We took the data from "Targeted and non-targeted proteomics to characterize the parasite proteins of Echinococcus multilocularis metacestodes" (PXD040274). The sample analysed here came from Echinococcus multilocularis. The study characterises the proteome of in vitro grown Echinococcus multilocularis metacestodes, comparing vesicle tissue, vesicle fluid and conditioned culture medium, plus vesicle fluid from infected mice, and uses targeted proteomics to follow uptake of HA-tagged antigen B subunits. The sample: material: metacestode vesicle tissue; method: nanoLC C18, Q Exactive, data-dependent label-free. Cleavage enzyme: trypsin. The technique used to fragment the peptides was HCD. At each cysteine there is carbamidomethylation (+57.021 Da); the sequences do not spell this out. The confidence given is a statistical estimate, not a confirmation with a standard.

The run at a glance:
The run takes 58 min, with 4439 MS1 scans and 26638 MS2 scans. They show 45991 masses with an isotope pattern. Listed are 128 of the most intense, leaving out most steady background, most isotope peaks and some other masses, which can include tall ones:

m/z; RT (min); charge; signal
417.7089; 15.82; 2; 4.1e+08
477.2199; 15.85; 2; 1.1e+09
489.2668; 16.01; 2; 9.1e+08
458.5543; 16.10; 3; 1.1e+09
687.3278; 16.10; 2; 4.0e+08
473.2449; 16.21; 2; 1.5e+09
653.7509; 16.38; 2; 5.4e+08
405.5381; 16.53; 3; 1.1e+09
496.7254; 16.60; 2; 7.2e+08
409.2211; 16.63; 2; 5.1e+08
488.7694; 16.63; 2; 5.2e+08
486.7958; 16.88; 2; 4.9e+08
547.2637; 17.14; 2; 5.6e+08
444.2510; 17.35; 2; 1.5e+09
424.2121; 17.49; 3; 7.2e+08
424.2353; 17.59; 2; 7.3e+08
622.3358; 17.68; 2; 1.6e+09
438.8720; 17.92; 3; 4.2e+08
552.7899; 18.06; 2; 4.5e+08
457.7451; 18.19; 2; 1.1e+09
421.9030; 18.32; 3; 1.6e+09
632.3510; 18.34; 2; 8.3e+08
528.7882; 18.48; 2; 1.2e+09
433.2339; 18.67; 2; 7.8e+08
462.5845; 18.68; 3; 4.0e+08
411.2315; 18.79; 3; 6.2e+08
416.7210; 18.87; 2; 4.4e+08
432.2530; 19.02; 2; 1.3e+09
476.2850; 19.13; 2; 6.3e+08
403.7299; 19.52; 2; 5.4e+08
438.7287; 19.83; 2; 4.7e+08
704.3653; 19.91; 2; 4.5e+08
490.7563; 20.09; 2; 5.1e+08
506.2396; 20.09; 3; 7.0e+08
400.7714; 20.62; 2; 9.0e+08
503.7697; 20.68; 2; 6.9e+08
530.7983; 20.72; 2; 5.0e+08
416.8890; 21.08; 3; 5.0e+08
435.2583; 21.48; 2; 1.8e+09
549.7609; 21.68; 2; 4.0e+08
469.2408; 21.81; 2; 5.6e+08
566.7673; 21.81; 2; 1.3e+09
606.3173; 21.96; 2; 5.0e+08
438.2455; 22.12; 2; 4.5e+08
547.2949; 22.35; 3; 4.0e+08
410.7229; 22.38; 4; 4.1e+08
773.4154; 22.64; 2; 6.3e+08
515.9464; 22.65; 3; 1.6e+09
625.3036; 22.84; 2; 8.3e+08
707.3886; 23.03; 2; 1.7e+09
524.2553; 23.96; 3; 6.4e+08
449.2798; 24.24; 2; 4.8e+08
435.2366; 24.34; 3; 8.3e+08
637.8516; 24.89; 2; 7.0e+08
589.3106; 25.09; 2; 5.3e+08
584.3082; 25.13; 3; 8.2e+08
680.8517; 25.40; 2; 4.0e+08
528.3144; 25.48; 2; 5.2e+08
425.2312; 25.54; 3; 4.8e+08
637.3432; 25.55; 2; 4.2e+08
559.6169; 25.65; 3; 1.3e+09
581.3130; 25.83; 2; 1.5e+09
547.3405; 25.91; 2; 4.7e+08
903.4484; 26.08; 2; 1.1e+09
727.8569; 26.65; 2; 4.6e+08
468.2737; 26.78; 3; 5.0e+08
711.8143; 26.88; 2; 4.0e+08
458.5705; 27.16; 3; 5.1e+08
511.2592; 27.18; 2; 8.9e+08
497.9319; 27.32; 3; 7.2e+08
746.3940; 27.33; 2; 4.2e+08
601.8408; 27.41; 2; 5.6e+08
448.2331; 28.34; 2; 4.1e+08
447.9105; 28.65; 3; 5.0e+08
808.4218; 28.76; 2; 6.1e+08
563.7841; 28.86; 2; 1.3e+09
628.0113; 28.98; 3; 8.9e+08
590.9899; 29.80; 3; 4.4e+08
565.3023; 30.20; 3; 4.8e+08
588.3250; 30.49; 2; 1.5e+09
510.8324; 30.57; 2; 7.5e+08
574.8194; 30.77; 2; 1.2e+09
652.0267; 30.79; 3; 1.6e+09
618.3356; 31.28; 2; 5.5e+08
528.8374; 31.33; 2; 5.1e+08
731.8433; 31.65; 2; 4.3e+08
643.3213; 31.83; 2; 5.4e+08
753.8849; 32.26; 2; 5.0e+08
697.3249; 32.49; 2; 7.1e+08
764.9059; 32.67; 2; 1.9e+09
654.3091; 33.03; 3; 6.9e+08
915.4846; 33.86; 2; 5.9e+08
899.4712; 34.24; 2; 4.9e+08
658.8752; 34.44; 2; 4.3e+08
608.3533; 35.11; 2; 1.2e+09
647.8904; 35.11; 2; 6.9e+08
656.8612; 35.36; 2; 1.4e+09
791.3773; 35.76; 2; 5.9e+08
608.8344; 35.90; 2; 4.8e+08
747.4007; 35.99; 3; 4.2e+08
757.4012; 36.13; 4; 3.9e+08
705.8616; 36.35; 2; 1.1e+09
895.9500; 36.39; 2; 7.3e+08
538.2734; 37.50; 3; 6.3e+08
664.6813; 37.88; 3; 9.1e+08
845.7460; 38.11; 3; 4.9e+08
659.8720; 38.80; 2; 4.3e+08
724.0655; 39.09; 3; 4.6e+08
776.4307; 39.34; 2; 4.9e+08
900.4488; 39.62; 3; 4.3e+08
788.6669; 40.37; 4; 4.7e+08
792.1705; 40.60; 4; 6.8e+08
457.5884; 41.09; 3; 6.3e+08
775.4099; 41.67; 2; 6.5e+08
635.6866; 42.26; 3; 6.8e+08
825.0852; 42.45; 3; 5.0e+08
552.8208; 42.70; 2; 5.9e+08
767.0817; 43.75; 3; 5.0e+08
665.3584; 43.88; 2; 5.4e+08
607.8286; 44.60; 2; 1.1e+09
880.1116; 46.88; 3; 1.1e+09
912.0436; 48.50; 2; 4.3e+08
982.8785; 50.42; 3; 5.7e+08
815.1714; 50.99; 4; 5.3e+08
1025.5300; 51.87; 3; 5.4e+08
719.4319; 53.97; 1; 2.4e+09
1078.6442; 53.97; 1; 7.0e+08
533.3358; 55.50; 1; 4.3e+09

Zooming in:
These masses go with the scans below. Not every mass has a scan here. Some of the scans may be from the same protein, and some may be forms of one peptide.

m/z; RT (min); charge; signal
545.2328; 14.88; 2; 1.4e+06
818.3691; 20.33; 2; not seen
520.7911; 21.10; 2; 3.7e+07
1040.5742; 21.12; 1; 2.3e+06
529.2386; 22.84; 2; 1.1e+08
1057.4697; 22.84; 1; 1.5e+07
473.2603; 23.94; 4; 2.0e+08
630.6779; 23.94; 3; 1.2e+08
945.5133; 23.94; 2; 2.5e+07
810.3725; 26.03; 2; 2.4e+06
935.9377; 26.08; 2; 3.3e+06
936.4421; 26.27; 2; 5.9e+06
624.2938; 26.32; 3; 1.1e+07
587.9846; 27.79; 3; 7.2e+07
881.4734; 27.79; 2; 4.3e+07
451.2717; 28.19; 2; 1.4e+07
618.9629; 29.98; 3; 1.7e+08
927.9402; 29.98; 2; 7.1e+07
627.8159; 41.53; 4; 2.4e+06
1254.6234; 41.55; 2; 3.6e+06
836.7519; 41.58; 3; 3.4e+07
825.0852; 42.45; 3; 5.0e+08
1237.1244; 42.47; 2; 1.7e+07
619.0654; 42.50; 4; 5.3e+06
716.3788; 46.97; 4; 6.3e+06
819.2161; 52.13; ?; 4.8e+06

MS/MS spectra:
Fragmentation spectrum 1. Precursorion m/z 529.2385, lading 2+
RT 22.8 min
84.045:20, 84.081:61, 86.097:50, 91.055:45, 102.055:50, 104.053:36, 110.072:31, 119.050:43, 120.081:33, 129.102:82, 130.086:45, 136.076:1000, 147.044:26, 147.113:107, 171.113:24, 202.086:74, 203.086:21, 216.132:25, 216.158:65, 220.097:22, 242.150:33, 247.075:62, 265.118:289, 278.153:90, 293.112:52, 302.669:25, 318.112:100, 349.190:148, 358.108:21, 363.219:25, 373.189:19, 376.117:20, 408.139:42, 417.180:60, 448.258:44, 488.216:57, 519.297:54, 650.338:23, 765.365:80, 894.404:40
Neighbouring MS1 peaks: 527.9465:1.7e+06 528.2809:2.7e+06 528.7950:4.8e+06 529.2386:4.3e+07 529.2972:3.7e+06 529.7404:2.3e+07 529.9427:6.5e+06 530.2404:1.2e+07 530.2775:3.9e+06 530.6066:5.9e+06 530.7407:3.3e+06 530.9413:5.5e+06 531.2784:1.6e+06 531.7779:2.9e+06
First choice: YEDMAVAMK
Probability: 99%
Assigned peaks: {"imm. E-H2O": 84.045, "imm. K-NH3": 84.081, "imm. E": 102.055, "imm. M": 104.053, "y1-H2O": 129.102, "y1-NH3": 130.086, "imm. Y": 136.076, "y1": 147.113, "int AV": 171.113, "int MA": 203.086, "int AVA": 242.150, "int DM": 247.075, "a2": 265.118, "y2": 278.153, "b2": 293.112, "int DMA": 318.112, "y3": 349.190, "int EDM-H2O": 358.108, "int MAVA": 373.189, "int EDM": 376.117, "b3": 408.139, "int DMAV": 417.180, "y4": 448.258, "y5": 519.297, "y6": 650.338, "y7": 765.365, "y8": 894.404}

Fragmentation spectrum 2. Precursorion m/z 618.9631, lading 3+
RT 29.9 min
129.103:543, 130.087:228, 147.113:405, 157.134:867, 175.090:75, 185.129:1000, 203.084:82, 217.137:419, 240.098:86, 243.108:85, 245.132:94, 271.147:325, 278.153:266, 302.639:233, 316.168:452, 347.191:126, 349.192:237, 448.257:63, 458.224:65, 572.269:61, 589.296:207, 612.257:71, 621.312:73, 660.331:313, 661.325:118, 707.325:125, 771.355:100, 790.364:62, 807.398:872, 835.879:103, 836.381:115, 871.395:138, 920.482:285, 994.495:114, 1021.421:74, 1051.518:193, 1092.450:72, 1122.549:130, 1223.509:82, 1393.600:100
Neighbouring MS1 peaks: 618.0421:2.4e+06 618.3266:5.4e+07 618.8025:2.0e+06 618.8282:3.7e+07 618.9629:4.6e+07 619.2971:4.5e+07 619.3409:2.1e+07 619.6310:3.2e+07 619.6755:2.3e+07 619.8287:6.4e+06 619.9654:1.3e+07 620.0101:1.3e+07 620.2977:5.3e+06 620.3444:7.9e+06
Relative to scan 1, the neutral mass is about 797.41 Da heavier. The peaks in common include that scan's y1, y2, y3 and y4.
First choice: LAEQAERYEDMAVAMK
Probability: 99%
Assigned peaks: {"y1-H2O": 129.103, "y1-NH3": 130.087, "y1": 147.113, "a2": 157.134, "b2": 185.129, "y2": 278.153, "y3": 349.192, "y4": 448.257, "y12++": 707.325, "y13++": 771.355, "y14++": 835.879, "y14++ 13C": 836.381, "y15++": 871.395}

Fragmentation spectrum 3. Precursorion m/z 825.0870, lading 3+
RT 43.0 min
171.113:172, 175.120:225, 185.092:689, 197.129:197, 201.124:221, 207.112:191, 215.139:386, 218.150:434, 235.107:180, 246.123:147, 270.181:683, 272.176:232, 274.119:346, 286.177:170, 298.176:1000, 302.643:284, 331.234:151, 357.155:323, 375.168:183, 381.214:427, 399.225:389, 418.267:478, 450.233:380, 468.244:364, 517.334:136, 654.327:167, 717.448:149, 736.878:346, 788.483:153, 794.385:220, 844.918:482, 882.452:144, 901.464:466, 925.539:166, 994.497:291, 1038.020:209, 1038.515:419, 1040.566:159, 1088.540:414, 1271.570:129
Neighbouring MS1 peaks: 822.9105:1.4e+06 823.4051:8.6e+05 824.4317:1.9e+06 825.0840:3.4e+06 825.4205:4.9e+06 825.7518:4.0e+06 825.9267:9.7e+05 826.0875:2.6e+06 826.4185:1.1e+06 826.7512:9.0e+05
First choice: (ac)-AAITSWITDSGCKDHASLVSIAK
Probability: 99%
Assigned peaks: {"b2": 185.092, "int IT-H2O": 197.129, "y2-NH3": 201.124, "int IT": 215.139, "y2": 218.150, "int SW-CO": 246.123, "a3": 270.181, "int SW": 274.119, "int AIT": 286.177, "b3": 298.176, "y3": 331.234, "int TSW-H2O": 357.155, "int TSW": 375.168, "b4-H2O": 381.214, "b4": 399.225, "y4": 418.267, "b5-H2O": 468.244, "y5": 517.334, "b6-H2O": 654.327, "y7": 717.448, "y14++": 736.878, "y8": 788.483, "y15++": 794.385, "y16++": 844.918, "y17++": 901.464, "y9": 925.539, "y18++": 994.497, "y19++": 1038.020, "y19++ 13C": 1038.515, "y10": 1040.566, "b10": 1088.540}

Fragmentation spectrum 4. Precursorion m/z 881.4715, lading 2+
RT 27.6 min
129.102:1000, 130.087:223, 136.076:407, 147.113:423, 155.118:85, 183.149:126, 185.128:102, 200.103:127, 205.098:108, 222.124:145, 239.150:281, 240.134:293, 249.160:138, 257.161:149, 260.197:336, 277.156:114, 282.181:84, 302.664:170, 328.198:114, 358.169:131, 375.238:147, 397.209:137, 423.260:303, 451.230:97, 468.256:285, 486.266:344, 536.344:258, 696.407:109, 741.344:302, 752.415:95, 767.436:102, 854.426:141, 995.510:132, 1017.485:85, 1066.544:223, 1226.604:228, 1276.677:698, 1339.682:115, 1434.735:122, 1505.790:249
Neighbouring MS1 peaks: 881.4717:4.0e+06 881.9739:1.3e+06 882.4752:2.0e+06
First choice: KQAGTPLADQTDIYLK
Probability: 99%
Assigned peaks: {"y1-H2O": 129.102, "y1-NH3": 130.087, "imm. Y": 136.076, "y1": 147.113, "int LA": 185.128, "int QA": 200.103, "b2-H2O": 239.150, "b2-NH3": 240.134, "int IY-CO": 249.160, "b2": 257.161, "y2": 260.197, "int IY": 277.156, "int PLA": 282.181, "b3": 328.198, "int QAGT": 358.169, "int PLAD": 397.209, "y3": 423.260, "b5-H2O": 468.256, "b5": 486.266, "y4": 536.344, "b7": 696.407, "y6": 752.415, "b8": 767.436, "y8": 995.510, "y9": 1066.544, "b12": 1226.604, "y11": 1276.677, "b13": 1339.682, "y13": 1434.735, "y14": 1505.790}

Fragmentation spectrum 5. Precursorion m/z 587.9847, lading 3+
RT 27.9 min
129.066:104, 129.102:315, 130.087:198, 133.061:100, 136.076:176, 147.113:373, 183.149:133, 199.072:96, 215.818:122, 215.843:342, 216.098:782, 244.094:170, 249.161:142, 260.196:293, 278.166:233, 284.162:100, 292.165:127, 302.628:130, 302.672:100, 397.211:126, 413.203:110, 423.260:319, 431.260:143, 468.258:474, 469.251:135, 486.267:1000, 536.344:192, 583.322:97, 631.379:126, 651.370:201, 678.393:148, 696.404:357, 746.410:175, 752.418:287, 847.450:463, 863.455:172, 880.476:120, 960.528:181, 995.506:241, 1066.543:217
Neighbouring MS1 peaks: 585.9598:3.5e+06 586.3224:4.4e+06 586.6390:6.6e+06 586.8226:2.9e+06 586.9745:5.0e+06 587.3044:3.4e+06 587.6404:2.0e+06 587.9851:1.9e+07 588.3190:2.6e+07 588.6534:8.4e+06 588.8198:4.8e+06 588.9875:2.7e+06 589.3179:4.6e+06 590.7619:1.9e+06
Same neutral mass as scan 4, in a different charge state and at about the same time. The peaks in common include that scan's b7, y1, y2, y3, y4, y6, y8 and y9.
First choice: KQAGTPLADQTDIYLK
Probability: 99%
Assigned peaks: {"int AG": 129.066, "y1-H2O": 129.102, "y1-NH3": 130.087, "imm. Y": 136.076, "y1": 147.113, "int DQ-CO": 216.098, "int DQ": 244.094, "y2": 260.196, "b6++": 292.165, "int PLAD": 397.211, "y3": 423.260, "b5-H2O": 468.258, "b5": 486.267, "y4": 536.344, "b6": 583.322, "y5": 651.370, "b7-H2O": 678.393, "b7": 696.404, "y6": 752.418, "y7-NH3": 863.455, "y7": 880.476, "y8": 995.506, "y9": 1066.543}

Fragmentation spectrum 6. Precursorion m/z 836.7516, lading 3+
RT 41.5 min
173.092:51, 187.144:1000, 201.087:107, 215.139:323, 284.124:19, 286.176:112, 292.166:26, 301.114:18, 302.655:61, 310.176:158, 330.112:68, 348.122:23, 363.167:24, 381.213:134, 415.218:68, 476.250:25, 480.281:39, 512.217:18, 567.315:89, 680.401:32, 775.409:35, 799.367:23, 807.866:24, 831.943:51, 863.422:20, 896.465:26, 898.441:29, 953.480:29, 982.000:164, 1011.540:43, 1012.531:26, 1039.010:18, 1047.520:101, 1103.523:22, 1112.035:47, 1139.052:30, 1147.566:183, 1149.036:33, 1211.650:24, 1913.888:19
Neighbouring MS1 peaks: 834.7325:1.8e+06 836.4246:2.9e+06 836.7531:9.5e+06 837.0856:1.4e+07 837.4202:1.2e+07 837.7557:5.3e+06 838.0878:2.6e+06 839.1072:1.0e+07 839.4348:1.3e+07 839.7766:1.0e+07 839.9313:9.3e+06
First choice: TIAEMGNELNNEERNLLSVAYK
Probability: 99%
Assigned peaks: {"int AE-CO": 173.092, "a2": 187.144, "int AE": 201.087, "b2": 215.139, "b3": 286.176, "y2-H2O": 292.166, "int GNE": 301.114, "y2": 310.176, "y3": 381.213, "b4": 415.218, "y4": 480.281, "y5": 567.315, "y6": 680.401, "y13++": 775.409, "y14++": 831.943, "y15++": 896.465, "y16++": 953.480, "y17++": 982.000, "y18-NH3++": 1039.010, "y18++": 1047.520, "y19-NH3++": 1103.523, "y19++": 1112.035, "y20-NH3++": 1139.052, "y20++": 1147.566}

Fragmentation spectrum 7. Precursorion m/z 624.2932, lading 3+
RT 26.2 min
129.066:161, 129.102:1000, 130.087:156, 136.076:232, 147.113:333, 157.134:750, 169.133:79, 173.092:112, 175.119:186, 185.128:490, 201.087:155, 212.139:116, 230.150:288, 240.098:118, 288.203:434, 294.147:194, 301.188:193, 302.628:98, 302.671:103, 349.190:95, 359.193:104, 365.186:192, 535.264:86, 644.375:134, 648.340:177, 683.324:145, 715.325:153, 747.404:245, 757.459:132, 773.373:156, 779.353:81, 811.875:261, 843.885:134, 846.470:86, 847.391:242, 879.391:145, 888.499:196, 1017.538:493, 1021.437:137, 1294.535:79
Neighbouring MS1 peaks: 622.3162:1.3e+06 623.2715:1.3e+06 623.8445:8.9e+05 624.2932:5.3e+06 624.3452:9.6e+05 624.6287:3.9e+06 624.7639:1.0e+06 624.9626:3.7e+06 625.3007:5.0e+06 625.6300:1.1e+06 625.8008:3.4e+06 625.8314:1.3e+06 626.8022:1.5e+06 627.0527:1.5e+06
Compared with scan 2, the neutral mass is about 15.99 Da heavier. Recurring here: that scan's b2 and y1. Shifted by that mass, divided by the ion's charge: scan 2's y2 to 294.147, y3 to 365.186, y12++ to 715.325, y13++ to 779.353, y14++ to 843.885.
First choice: LAEQAERYEDMAVAM(ox)K
Probability: 80%
Not ruled out: LAEQAERYEDM(ox)AVAMK 10%
The site of the modification is ambiguous.
Assigned peaks for the leading candidate: {"y1-H2O": 129.102, "y1-NH3": 130.087, "imm. Y": 136.076, "y1": 147.113, "a2": 157.134, "b2": 185.128, "y2-CH4SO": 230.150, "y2": 294.147, "y3-CH4SO": 301.188, "y3": 365.186, "y12-CH4SO++": 683.324, "y12++": 715.325, "y13++": 779.353, "y14-CH4SO++": 811.875, "y14++": 843.885, "y15-CH4SO++": 847.391, "y15++": 879.391}

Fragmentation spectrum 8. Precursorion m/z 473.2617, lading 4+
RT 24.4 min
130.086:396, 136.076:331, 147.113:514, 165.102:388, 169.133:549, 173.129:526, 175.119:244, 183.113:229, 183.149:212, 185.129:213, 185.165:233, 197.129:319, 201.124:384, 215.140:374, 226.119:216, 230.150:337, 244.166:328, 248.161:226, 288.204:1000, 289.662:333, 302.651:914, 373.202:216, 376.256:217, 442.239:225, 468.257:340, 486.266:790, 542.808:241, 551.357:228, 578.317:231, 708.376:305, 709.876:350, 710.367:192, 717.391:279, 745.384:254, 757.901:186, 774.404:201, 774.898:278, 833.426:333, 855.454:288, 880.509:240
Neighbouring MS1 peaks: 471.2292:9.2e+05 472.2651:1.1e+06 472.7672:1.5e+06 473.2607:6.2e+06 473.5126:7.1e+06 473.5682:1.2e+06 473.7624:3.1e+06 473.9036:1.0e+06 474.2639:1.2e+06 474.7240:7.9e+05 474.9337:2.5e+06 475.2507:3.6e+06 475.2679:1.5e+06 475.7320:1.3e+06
Compared with scan 5, the neutral mass is about 128.09 Da heavier. Recurring here: that scan's b5 and y1. Moved by the same mass: that scan's y3 to 551.357 (y4 here), y6 to 880.509 (y7 here).
First choice: KQAGTPLADQTDIYLKK
Probability: 90%
Assigned peaks: {"y1-NH3": 130.086, "imm. Y": 136.076, "y1": 147.113, "b5-H2O": 468.257, "b5": 486.266, "y4": 551.357, "y7": 880.509}

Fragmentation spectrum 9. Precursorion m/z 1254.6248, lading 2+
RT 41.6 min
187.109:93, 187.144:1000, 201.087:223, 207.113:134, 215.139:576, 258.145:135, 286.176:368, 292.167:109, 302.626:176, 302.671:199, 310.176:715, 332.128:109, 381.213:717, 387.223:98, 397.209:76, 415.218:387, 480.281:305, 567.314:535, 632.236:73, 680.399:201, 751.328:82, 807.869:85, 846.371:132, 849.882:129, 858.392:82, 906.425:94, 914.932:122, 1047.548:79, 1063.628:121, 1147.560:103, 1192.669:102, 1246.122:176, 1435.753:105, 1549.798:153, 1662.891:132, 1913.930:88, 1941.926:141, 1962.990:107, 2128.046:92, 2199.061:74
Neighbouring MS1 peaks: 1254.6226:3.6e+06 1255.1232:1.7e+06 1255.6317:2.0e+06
The same neutral mass as scan 6, at another charge and at about the same time. The peaks in common include scan 6's b3, b4, y2, y3, y4, y5, y6 and y20++.
First choice: TIAEMGNELNNEERNLLSVAYK
Probability: 99%
Assigned peaks: {"int SV": 187.109, "a2": 187.144, "int AE": 201.087, "b2": 215.139, "int SVA": 258.145, "b3": 286.176, "y2-H2O": 292.167, "y2": 310.176, "int AEM": 332.128, "y3": 381.213, "a4": 387.223, "b4-H2O": 397.209, "b4": 415.218, "y4": 480.281, "y5": 567.314, "y6": 680.399, "b8": 846.371, "b15++": 858.392, "b16-NH3++": 906.425, "b16++": 914.932, "y9": 1063.628, "y20++": 1147.560, "y10": 1192.669, "parent-NH3++": 1246.122, "y12": 1435.753, "y13": 1549.798, "y14": 1662.891, "a17": 1913.930, "b17": 1941.926, "y17": 1962.990, "b19": 2128.046, "b20": 2199.061}

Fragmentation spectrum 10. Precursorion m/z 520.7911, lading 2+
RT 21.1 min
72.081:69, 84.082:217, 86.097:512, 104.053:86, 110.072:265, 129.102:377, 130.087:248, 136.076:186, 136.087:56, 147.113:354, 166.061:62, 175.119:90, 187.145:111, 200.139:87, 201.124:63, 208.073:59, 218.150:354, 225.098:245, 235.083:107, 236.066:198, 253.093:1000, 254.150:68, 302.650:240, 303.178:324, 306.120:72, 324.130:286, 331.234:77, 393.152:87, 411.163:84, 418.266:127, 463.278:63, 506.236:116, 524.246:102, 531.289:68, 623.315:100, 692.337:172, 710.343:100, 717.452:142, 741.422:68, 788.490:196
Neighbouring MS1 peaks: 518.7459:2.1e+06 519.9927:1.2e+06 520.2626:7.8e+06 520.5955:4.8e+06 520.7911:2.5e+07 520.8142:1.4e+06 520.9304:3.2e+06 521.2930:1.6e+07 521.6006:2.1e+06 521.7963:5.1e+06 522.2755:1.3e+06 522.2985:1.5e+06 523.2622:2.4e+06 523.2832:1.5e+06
Against scan 3, the neutral mass is about 1432.67 Da lighter. Shared peaks include that scan's y2, y3, y4, y7 and y8.
First choice: DHASLVSIAK
Probability: 99%
Assigned peaks: {"imm. V": 72.081, "imm. K-NH3": 84.082, "imm. L/I": 86.097, "imm. H": 110.072, "y1-H2O": 129.102, "y1-NH3": 130.087, "y1": 147.113, "y2-H2O": 200.139, "y2-NH3": 201.124, "y2": 218.150, "a2": 225.098, "b2-H2O": 235.083, "b2": 253.093, "b3-H2O": 306.120, "b3": 324.130, "y3": 331.234, "b4-H2O": 393.152, "b4": 411.163, "y4": 418.266, "y9++": 463.278, "b5-H2O": 506.236, "b5": 524.246, "b6": 623.315, "b7-H2O": 692.337, "b7": 710.343, "y7": 717.452, "y8": 788.490}

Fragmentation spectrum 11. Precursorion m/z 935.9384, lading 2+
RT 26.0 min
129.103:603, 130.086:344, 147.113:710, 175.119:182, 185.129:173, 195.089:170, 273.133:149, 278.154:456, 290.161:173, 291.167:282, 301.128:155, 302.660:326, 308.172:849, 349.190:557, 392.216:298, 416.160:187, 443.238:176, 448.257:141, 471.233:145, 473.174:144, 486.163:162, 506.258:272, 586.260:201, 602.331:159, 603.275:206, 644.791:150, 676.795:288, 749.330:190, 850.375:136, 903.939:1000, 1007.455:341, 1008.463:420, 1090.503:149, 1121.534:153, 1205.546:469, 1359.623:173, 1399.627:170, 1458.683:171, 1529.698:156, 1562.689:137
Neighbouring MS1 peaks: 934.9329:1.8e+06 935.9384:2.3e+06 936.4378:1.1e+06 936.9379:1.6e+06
Relative to scan 2, the neutral mass is about 15.99 Da heavier. Recurring here: scan 2's b2, y1, y2, y3 and y4.
First choice: LAEQAERYEDM(ox)AVAMK
Probability: 99%
Assigned peaks: {"y1-H2O": 129.103, "y1-NH3": 130.086, "y1": 147.113, "b2": 185.129, "y2": 278.154, "y3": 349.190, "y4": 448.257, "y6-CH4SO": 602.331, "b10++": 603.275, "b11++": 676.795, "parent-CH4SO++": 903.939, "b10": 1205.546, "b12-CH4SO": 1359.623, "b13-CH4SO": 1458.683}

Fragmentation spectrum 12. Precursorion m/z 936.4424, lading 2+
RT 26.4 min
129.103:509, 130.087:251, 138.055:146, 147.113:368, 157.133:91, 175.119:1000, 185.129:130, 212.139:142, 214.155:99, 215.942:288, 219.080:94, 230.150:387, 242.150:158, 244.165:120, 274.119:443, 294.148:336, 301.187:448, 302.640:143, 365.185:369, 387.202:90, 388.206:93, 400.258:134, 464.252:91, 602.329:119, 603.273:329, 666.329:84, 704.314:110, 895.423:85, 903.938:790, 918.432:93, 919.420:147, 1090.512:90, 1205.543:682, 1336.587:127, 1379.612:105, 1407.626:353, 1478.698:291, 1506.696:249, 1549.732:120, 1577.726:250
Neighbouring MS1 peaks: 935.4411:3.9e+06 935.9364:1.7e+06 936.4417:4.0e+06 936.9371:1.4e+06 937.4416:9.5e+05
First choice: LAEQAERYEDMAVAM(ox)K selected as M+1
Probability: 99%
Assigned peaks: {"y1-H2O": 129.103, "y1-NH3": 130.087, "y1": 147.113, "a2": 157.133, "b2": 185.129, "y2-CH4SO": 230.150, "int AVA": 242.150, "y2": 294.148, "y3-CH4SO": 301.187, "y3": 365.185, "y4-CH4SO": 400.258, "y4": 464.252, "y6-CH4SO": 602.329, "b10++": 603.273, "y6": 666.329, "b12++": 704.314, "parent-CH4SO++": 903.938, "b9": 1090.512, "b10": 1205.543, "b11": 1336.587, "b12": 1407.626, "a13": 1478.698, "b13": 1506.696, "a14": 1549.732, "b14": 1577.726}

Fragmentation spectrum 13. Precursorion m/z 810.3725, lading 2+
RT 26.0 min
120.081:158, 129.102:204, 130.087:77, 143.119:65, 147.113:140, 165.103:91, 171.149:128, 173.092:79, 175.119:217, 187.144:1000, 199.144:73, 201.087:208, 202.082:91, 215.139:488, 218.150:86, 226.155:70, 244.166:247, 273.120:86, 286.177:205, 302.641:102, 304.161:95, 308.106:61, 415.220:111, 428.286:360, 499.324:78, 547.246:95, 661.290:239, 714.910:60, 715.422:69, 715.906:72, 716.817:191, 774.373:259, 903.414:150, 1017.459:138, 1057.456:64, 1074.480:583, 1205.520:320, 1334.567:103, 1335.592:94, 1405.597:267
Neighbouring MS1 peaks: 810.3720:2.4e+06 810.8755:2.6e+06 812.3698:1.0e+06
Relative to scan 6, this peptide measures about 888.50 Da lighter. The peaks in common include that scan's b2, b3 and b4.
First choice: TIAEMGNELNNEER
Probability: 99%
Assigned peaks: {"int AE-CO": 173.092, "y1": 175.119, "a2": 187.144, "int AE": 201.087, "b2": 215.139, "b3": 286.177, "y2": 304.161, "b4": 415.220, "y4": 547.246, "y5": 661.290, "y6": 774.373, "y7": 903.414, "y8": 1017.459, "y9-NH3": 1057.456, "y9": 1074.480, "y10": 1205.520, "y11": 1334.567, "y12": 1405.597}

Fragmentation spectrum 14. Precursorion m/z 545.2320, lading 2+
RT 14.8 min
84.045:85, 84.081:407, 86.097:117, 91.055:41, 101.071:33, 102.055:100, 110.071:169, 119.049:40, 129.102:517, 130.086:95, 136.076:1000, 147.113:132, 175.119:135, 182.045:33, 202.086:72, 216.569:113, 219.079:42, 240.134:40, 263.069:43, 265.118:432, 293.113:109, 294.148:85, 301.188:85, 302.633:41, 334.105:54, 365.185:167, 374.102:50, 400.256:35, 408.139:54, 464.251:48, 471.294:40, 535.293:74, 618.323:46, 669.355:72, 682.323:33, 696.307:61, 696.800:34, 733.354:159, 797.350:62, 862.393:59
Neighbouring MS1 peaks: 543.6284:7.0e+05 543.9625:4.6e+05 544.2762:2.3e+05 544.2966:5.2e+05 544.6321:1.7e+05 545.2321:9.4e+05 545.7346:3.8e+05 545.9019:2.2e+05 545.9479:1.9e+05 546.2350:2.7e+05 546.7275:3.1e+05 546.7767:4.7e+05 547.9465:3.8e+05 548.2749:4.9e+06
Compared with scan 1, the neutral mass is about 31.99 Da heavier. Shared peaks include that scan's b2, b3 and y1. Moved by the same mass: that scan's y6 to 682.323, y7 to 797.350.
First choice: YEDM(ox)AVAM(ox)K
Probability: 99%
Assigned peaks: {"imm. E-H2O": 84.045, "imm. K-NH3": 84.081, "imm. E": 102.055, "y1-H2O": 129.102, "y1-NH3": 130.086, "imm. Y": 136.076, "y1": 147.113, "int M(ox)A": 219.079, "int DM(ox)": 263.069, "a2": 265.118, "b2": 293.113, "y2": 294.148, "y3-CH4SO": 301.188, "int DM(ox)A": 334.105, "y3": 365.185, "y4-CH4SO": 400.256, "b3": 408.139, "y4": 464.251, "y5-CH4SO": 471.294, "y5": 535.293, "y6-CH4SO": 618.323, "y6": 682.323, "y7-CH4SO": 733.354, "y7": 797.350, "y8-CH4SO": 862.393}

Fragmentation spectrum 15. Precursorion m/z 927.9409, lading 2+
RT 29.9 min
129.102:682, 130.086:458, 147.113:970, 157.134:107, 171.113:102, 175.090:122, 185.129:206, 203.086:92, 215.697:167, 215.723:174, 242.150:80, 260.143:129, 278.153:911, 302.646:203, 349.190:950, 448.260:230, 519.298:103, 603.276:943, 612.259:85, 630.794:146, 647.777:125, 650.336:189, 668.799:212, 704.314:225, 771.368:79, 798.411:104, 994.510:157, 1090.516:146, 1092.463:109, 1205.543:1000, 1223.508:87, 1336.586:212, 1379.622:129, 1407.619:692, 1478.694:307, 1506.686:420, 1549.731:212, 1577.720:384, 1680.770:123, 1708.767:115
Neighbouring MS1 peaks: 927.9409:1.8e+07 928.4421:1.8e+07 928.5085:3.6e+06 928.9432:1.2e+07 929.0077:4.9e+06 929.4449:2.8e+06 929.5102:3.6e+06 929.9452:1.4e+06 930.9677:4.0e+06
The same neutral mass as scan 2, at another charge and at about the same time. The peaks in common include scan 2's b2, y1, y2, y3 and y4.
First choice: LAEQAERYEDMAVAMK
Probability: 99%
Assigned peaks: {"y1-H2O": 129.102, "y1-NH3": 130.086, "y1": 147.113, "a2": 157.134, "int AV": 171.113, "int MA-CO": 175.090, "b2": 185.129, "int MA": 203.086, "int AVA": 242.150, "y2-H2O": 260.143, "y2": 278.153, "y3": 349.190, "y4": 448.260, "y5": 519.298, "b10++": 603.276, "y6": 650.336, "b11++": 668.799, "b12++": 704.314, "b7": 798.411, "b9": 1090.516, "b10": 1205.543, "b11": 1336.586, "a12": 1379.622, "b12": 1407.619, "a13": 1478.694, "b13": 1506.686, "a14": 1549.731, "b14": 1577.720, "a15": 1680.770, "b15": 1708.767}

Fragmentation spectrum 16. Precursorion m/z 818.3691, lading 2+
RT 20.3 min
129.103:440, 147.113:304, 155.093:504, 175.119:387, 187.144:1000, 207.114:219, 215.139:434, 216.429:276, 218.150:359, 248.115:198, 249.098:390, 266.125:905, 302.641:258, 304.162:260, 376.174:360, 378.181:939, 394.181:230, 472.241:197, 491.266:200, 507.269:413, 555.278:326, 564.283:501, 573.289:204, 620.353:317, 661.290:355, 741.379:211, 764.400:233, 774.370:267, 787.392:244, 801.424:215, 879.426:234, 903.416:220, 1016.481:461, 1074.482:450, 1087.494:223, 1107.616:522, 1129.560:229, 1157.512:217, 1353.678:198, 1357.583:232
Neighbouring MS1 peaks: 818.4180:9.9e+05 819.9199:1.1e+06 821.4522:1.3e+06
Relative to scan 13, this peptide measures about 15.99 Da heavier. Shared peaks include scan 13's b2, y1, y2, y5, y6, y7 and y9.
First choice: TIAEM(ox)GNELNNEER
Probability: 99%
Assigned peaks: {"y1": 175.119, "a2": 187.144, "b2": 215.139, "y2": 304.162, "b6-CH4SO": 555.278, "y5": 661.290, "y6": 774.370, "y7": 903.416, "y9": 1074.482, "y10-CH4SO": 1157.512}
Further peaks fit a co-eluting peptide: HQQLLHDATTICAK, charge 2, m/z 818.42; its peaks: y1 147.113, y2 218.150, b2 266.125, y3 378.181, b3 394.181, y4 491.266, b4 507.269, b5 620.353, y7 764.400, y8 879.426, y9 1016.481, y10 1129.560

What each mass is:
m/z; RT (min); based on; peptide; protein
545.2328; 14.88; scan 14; YEDM(ox)AVAM(ox)K; 14-3-3 protein homolog 2 (Q8MM75)
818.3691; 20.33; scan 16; TIAEM(ox)GNELNNEER; 14-3-3 protein homolog 2 (Q8MM75)
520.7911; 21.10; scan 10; DHASLVSIAK; 14-3-3 protein homolog 2 (Q8MM75)
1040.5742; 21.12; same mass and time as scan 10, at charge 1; DHASLVSIAK; 14-3-3 protein homolog 2 (Q8MM75)
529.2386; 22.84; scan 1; YEDMAVAMK; 14-3-3 protein homolog 2 (Q8MM75)
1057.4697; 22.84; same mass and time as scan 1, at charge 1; YEDMAVAMK; 14-3-3 protein homolog 2 (Q8MM75)
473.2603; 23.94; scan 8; KQAGTPLADQTDIYLKK; 14-3-3 protein homolog 2 (Q8MM75)
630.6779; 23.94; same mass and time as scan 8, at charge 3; KQAGTPLADQTDIYLKK; 14-3-3 protein homolog 2 (Q8MM75)
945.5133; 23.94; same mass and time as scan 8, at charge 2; KQAGTPLADQTDIYLKK; 14-3-3 protein homolog 2 (Q8MM75)
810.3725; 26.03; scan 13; TIAEMGNELNNEER; 14-3-3 protein homolog 2 (Q8MM75)
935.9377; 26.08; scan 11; LAEQAERYEDM(ox)AVAMK; 14-3-3 protein homolog 2 (Q8MM75)
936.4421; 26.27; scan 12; LAEQAERYEDMAVAM(ox)K selected as M+1; 14-3-3 protein homolog 2 (Q8MM75)
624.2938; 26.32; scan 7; LAEQAERYEDMAVAM(ox)K (site uncertain); 14-3-3 protein homolog 2 (Q8MM75)
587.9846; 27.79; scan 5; KQAGTPLADQTDIYLK; 14-3-3 protein homolog 2 (Q8MM75)
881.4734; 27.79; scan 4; KQAGTPLADQTDIYLK; 14-3-3 protein homolog 2 (Q8MM75)
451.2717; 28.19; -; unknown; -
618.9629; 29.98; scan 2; LAEQAERYEDMAVAMK; 14-3-3 protein homolog 2 (Q8MM75)
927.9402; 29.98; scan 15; LAEQAERYEDMAVAMK; 14-3-3 protein homolog 2 (Q8MM75)
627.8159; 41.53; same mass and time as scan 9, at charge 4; TIAEMGNELNNEERNLLSVAYK; 14-3-3 protein homolog 2 (Q8MM75)
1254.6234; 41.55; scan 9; TIAEMGNELNNEERNLLSVAYK; 14-3-3 protein homolog 2 (Q8MM75)
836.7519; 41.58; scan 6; TIAEMGNELNNEERNLLSVAYK; 14-3-3 protein homolog 2 (Q8MM75)
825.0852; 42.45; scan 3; (ac)-AAITSWITDSGCKDHASLVSIAK; 14-3-3 protein homolog 2 (Q8MM75)
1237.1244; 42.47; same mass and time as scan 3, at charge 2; (ac)-AAITSWITDSGCKDHASLVSIAK; 14-3-3 protein homolog 2 (Q8MM75)
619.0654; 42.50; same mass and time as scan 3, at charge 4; (ac)-AAITSWITDSGCKDHASLVSIAK; 14-3-3 protein homolog 2 (Q8MM75)
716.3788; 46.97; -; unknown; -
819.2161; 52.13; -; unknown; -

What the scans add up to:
- Scans 1, 2, 3, 4, 5, 6, 7, 8, 9, 10, 11, 12, 13, 14, 15 and 16: 8 peptides of 14-3-3 protein homolog 2 (Q8MM75). These scans cover residues 2-62 and 81-97 of its 248 residues.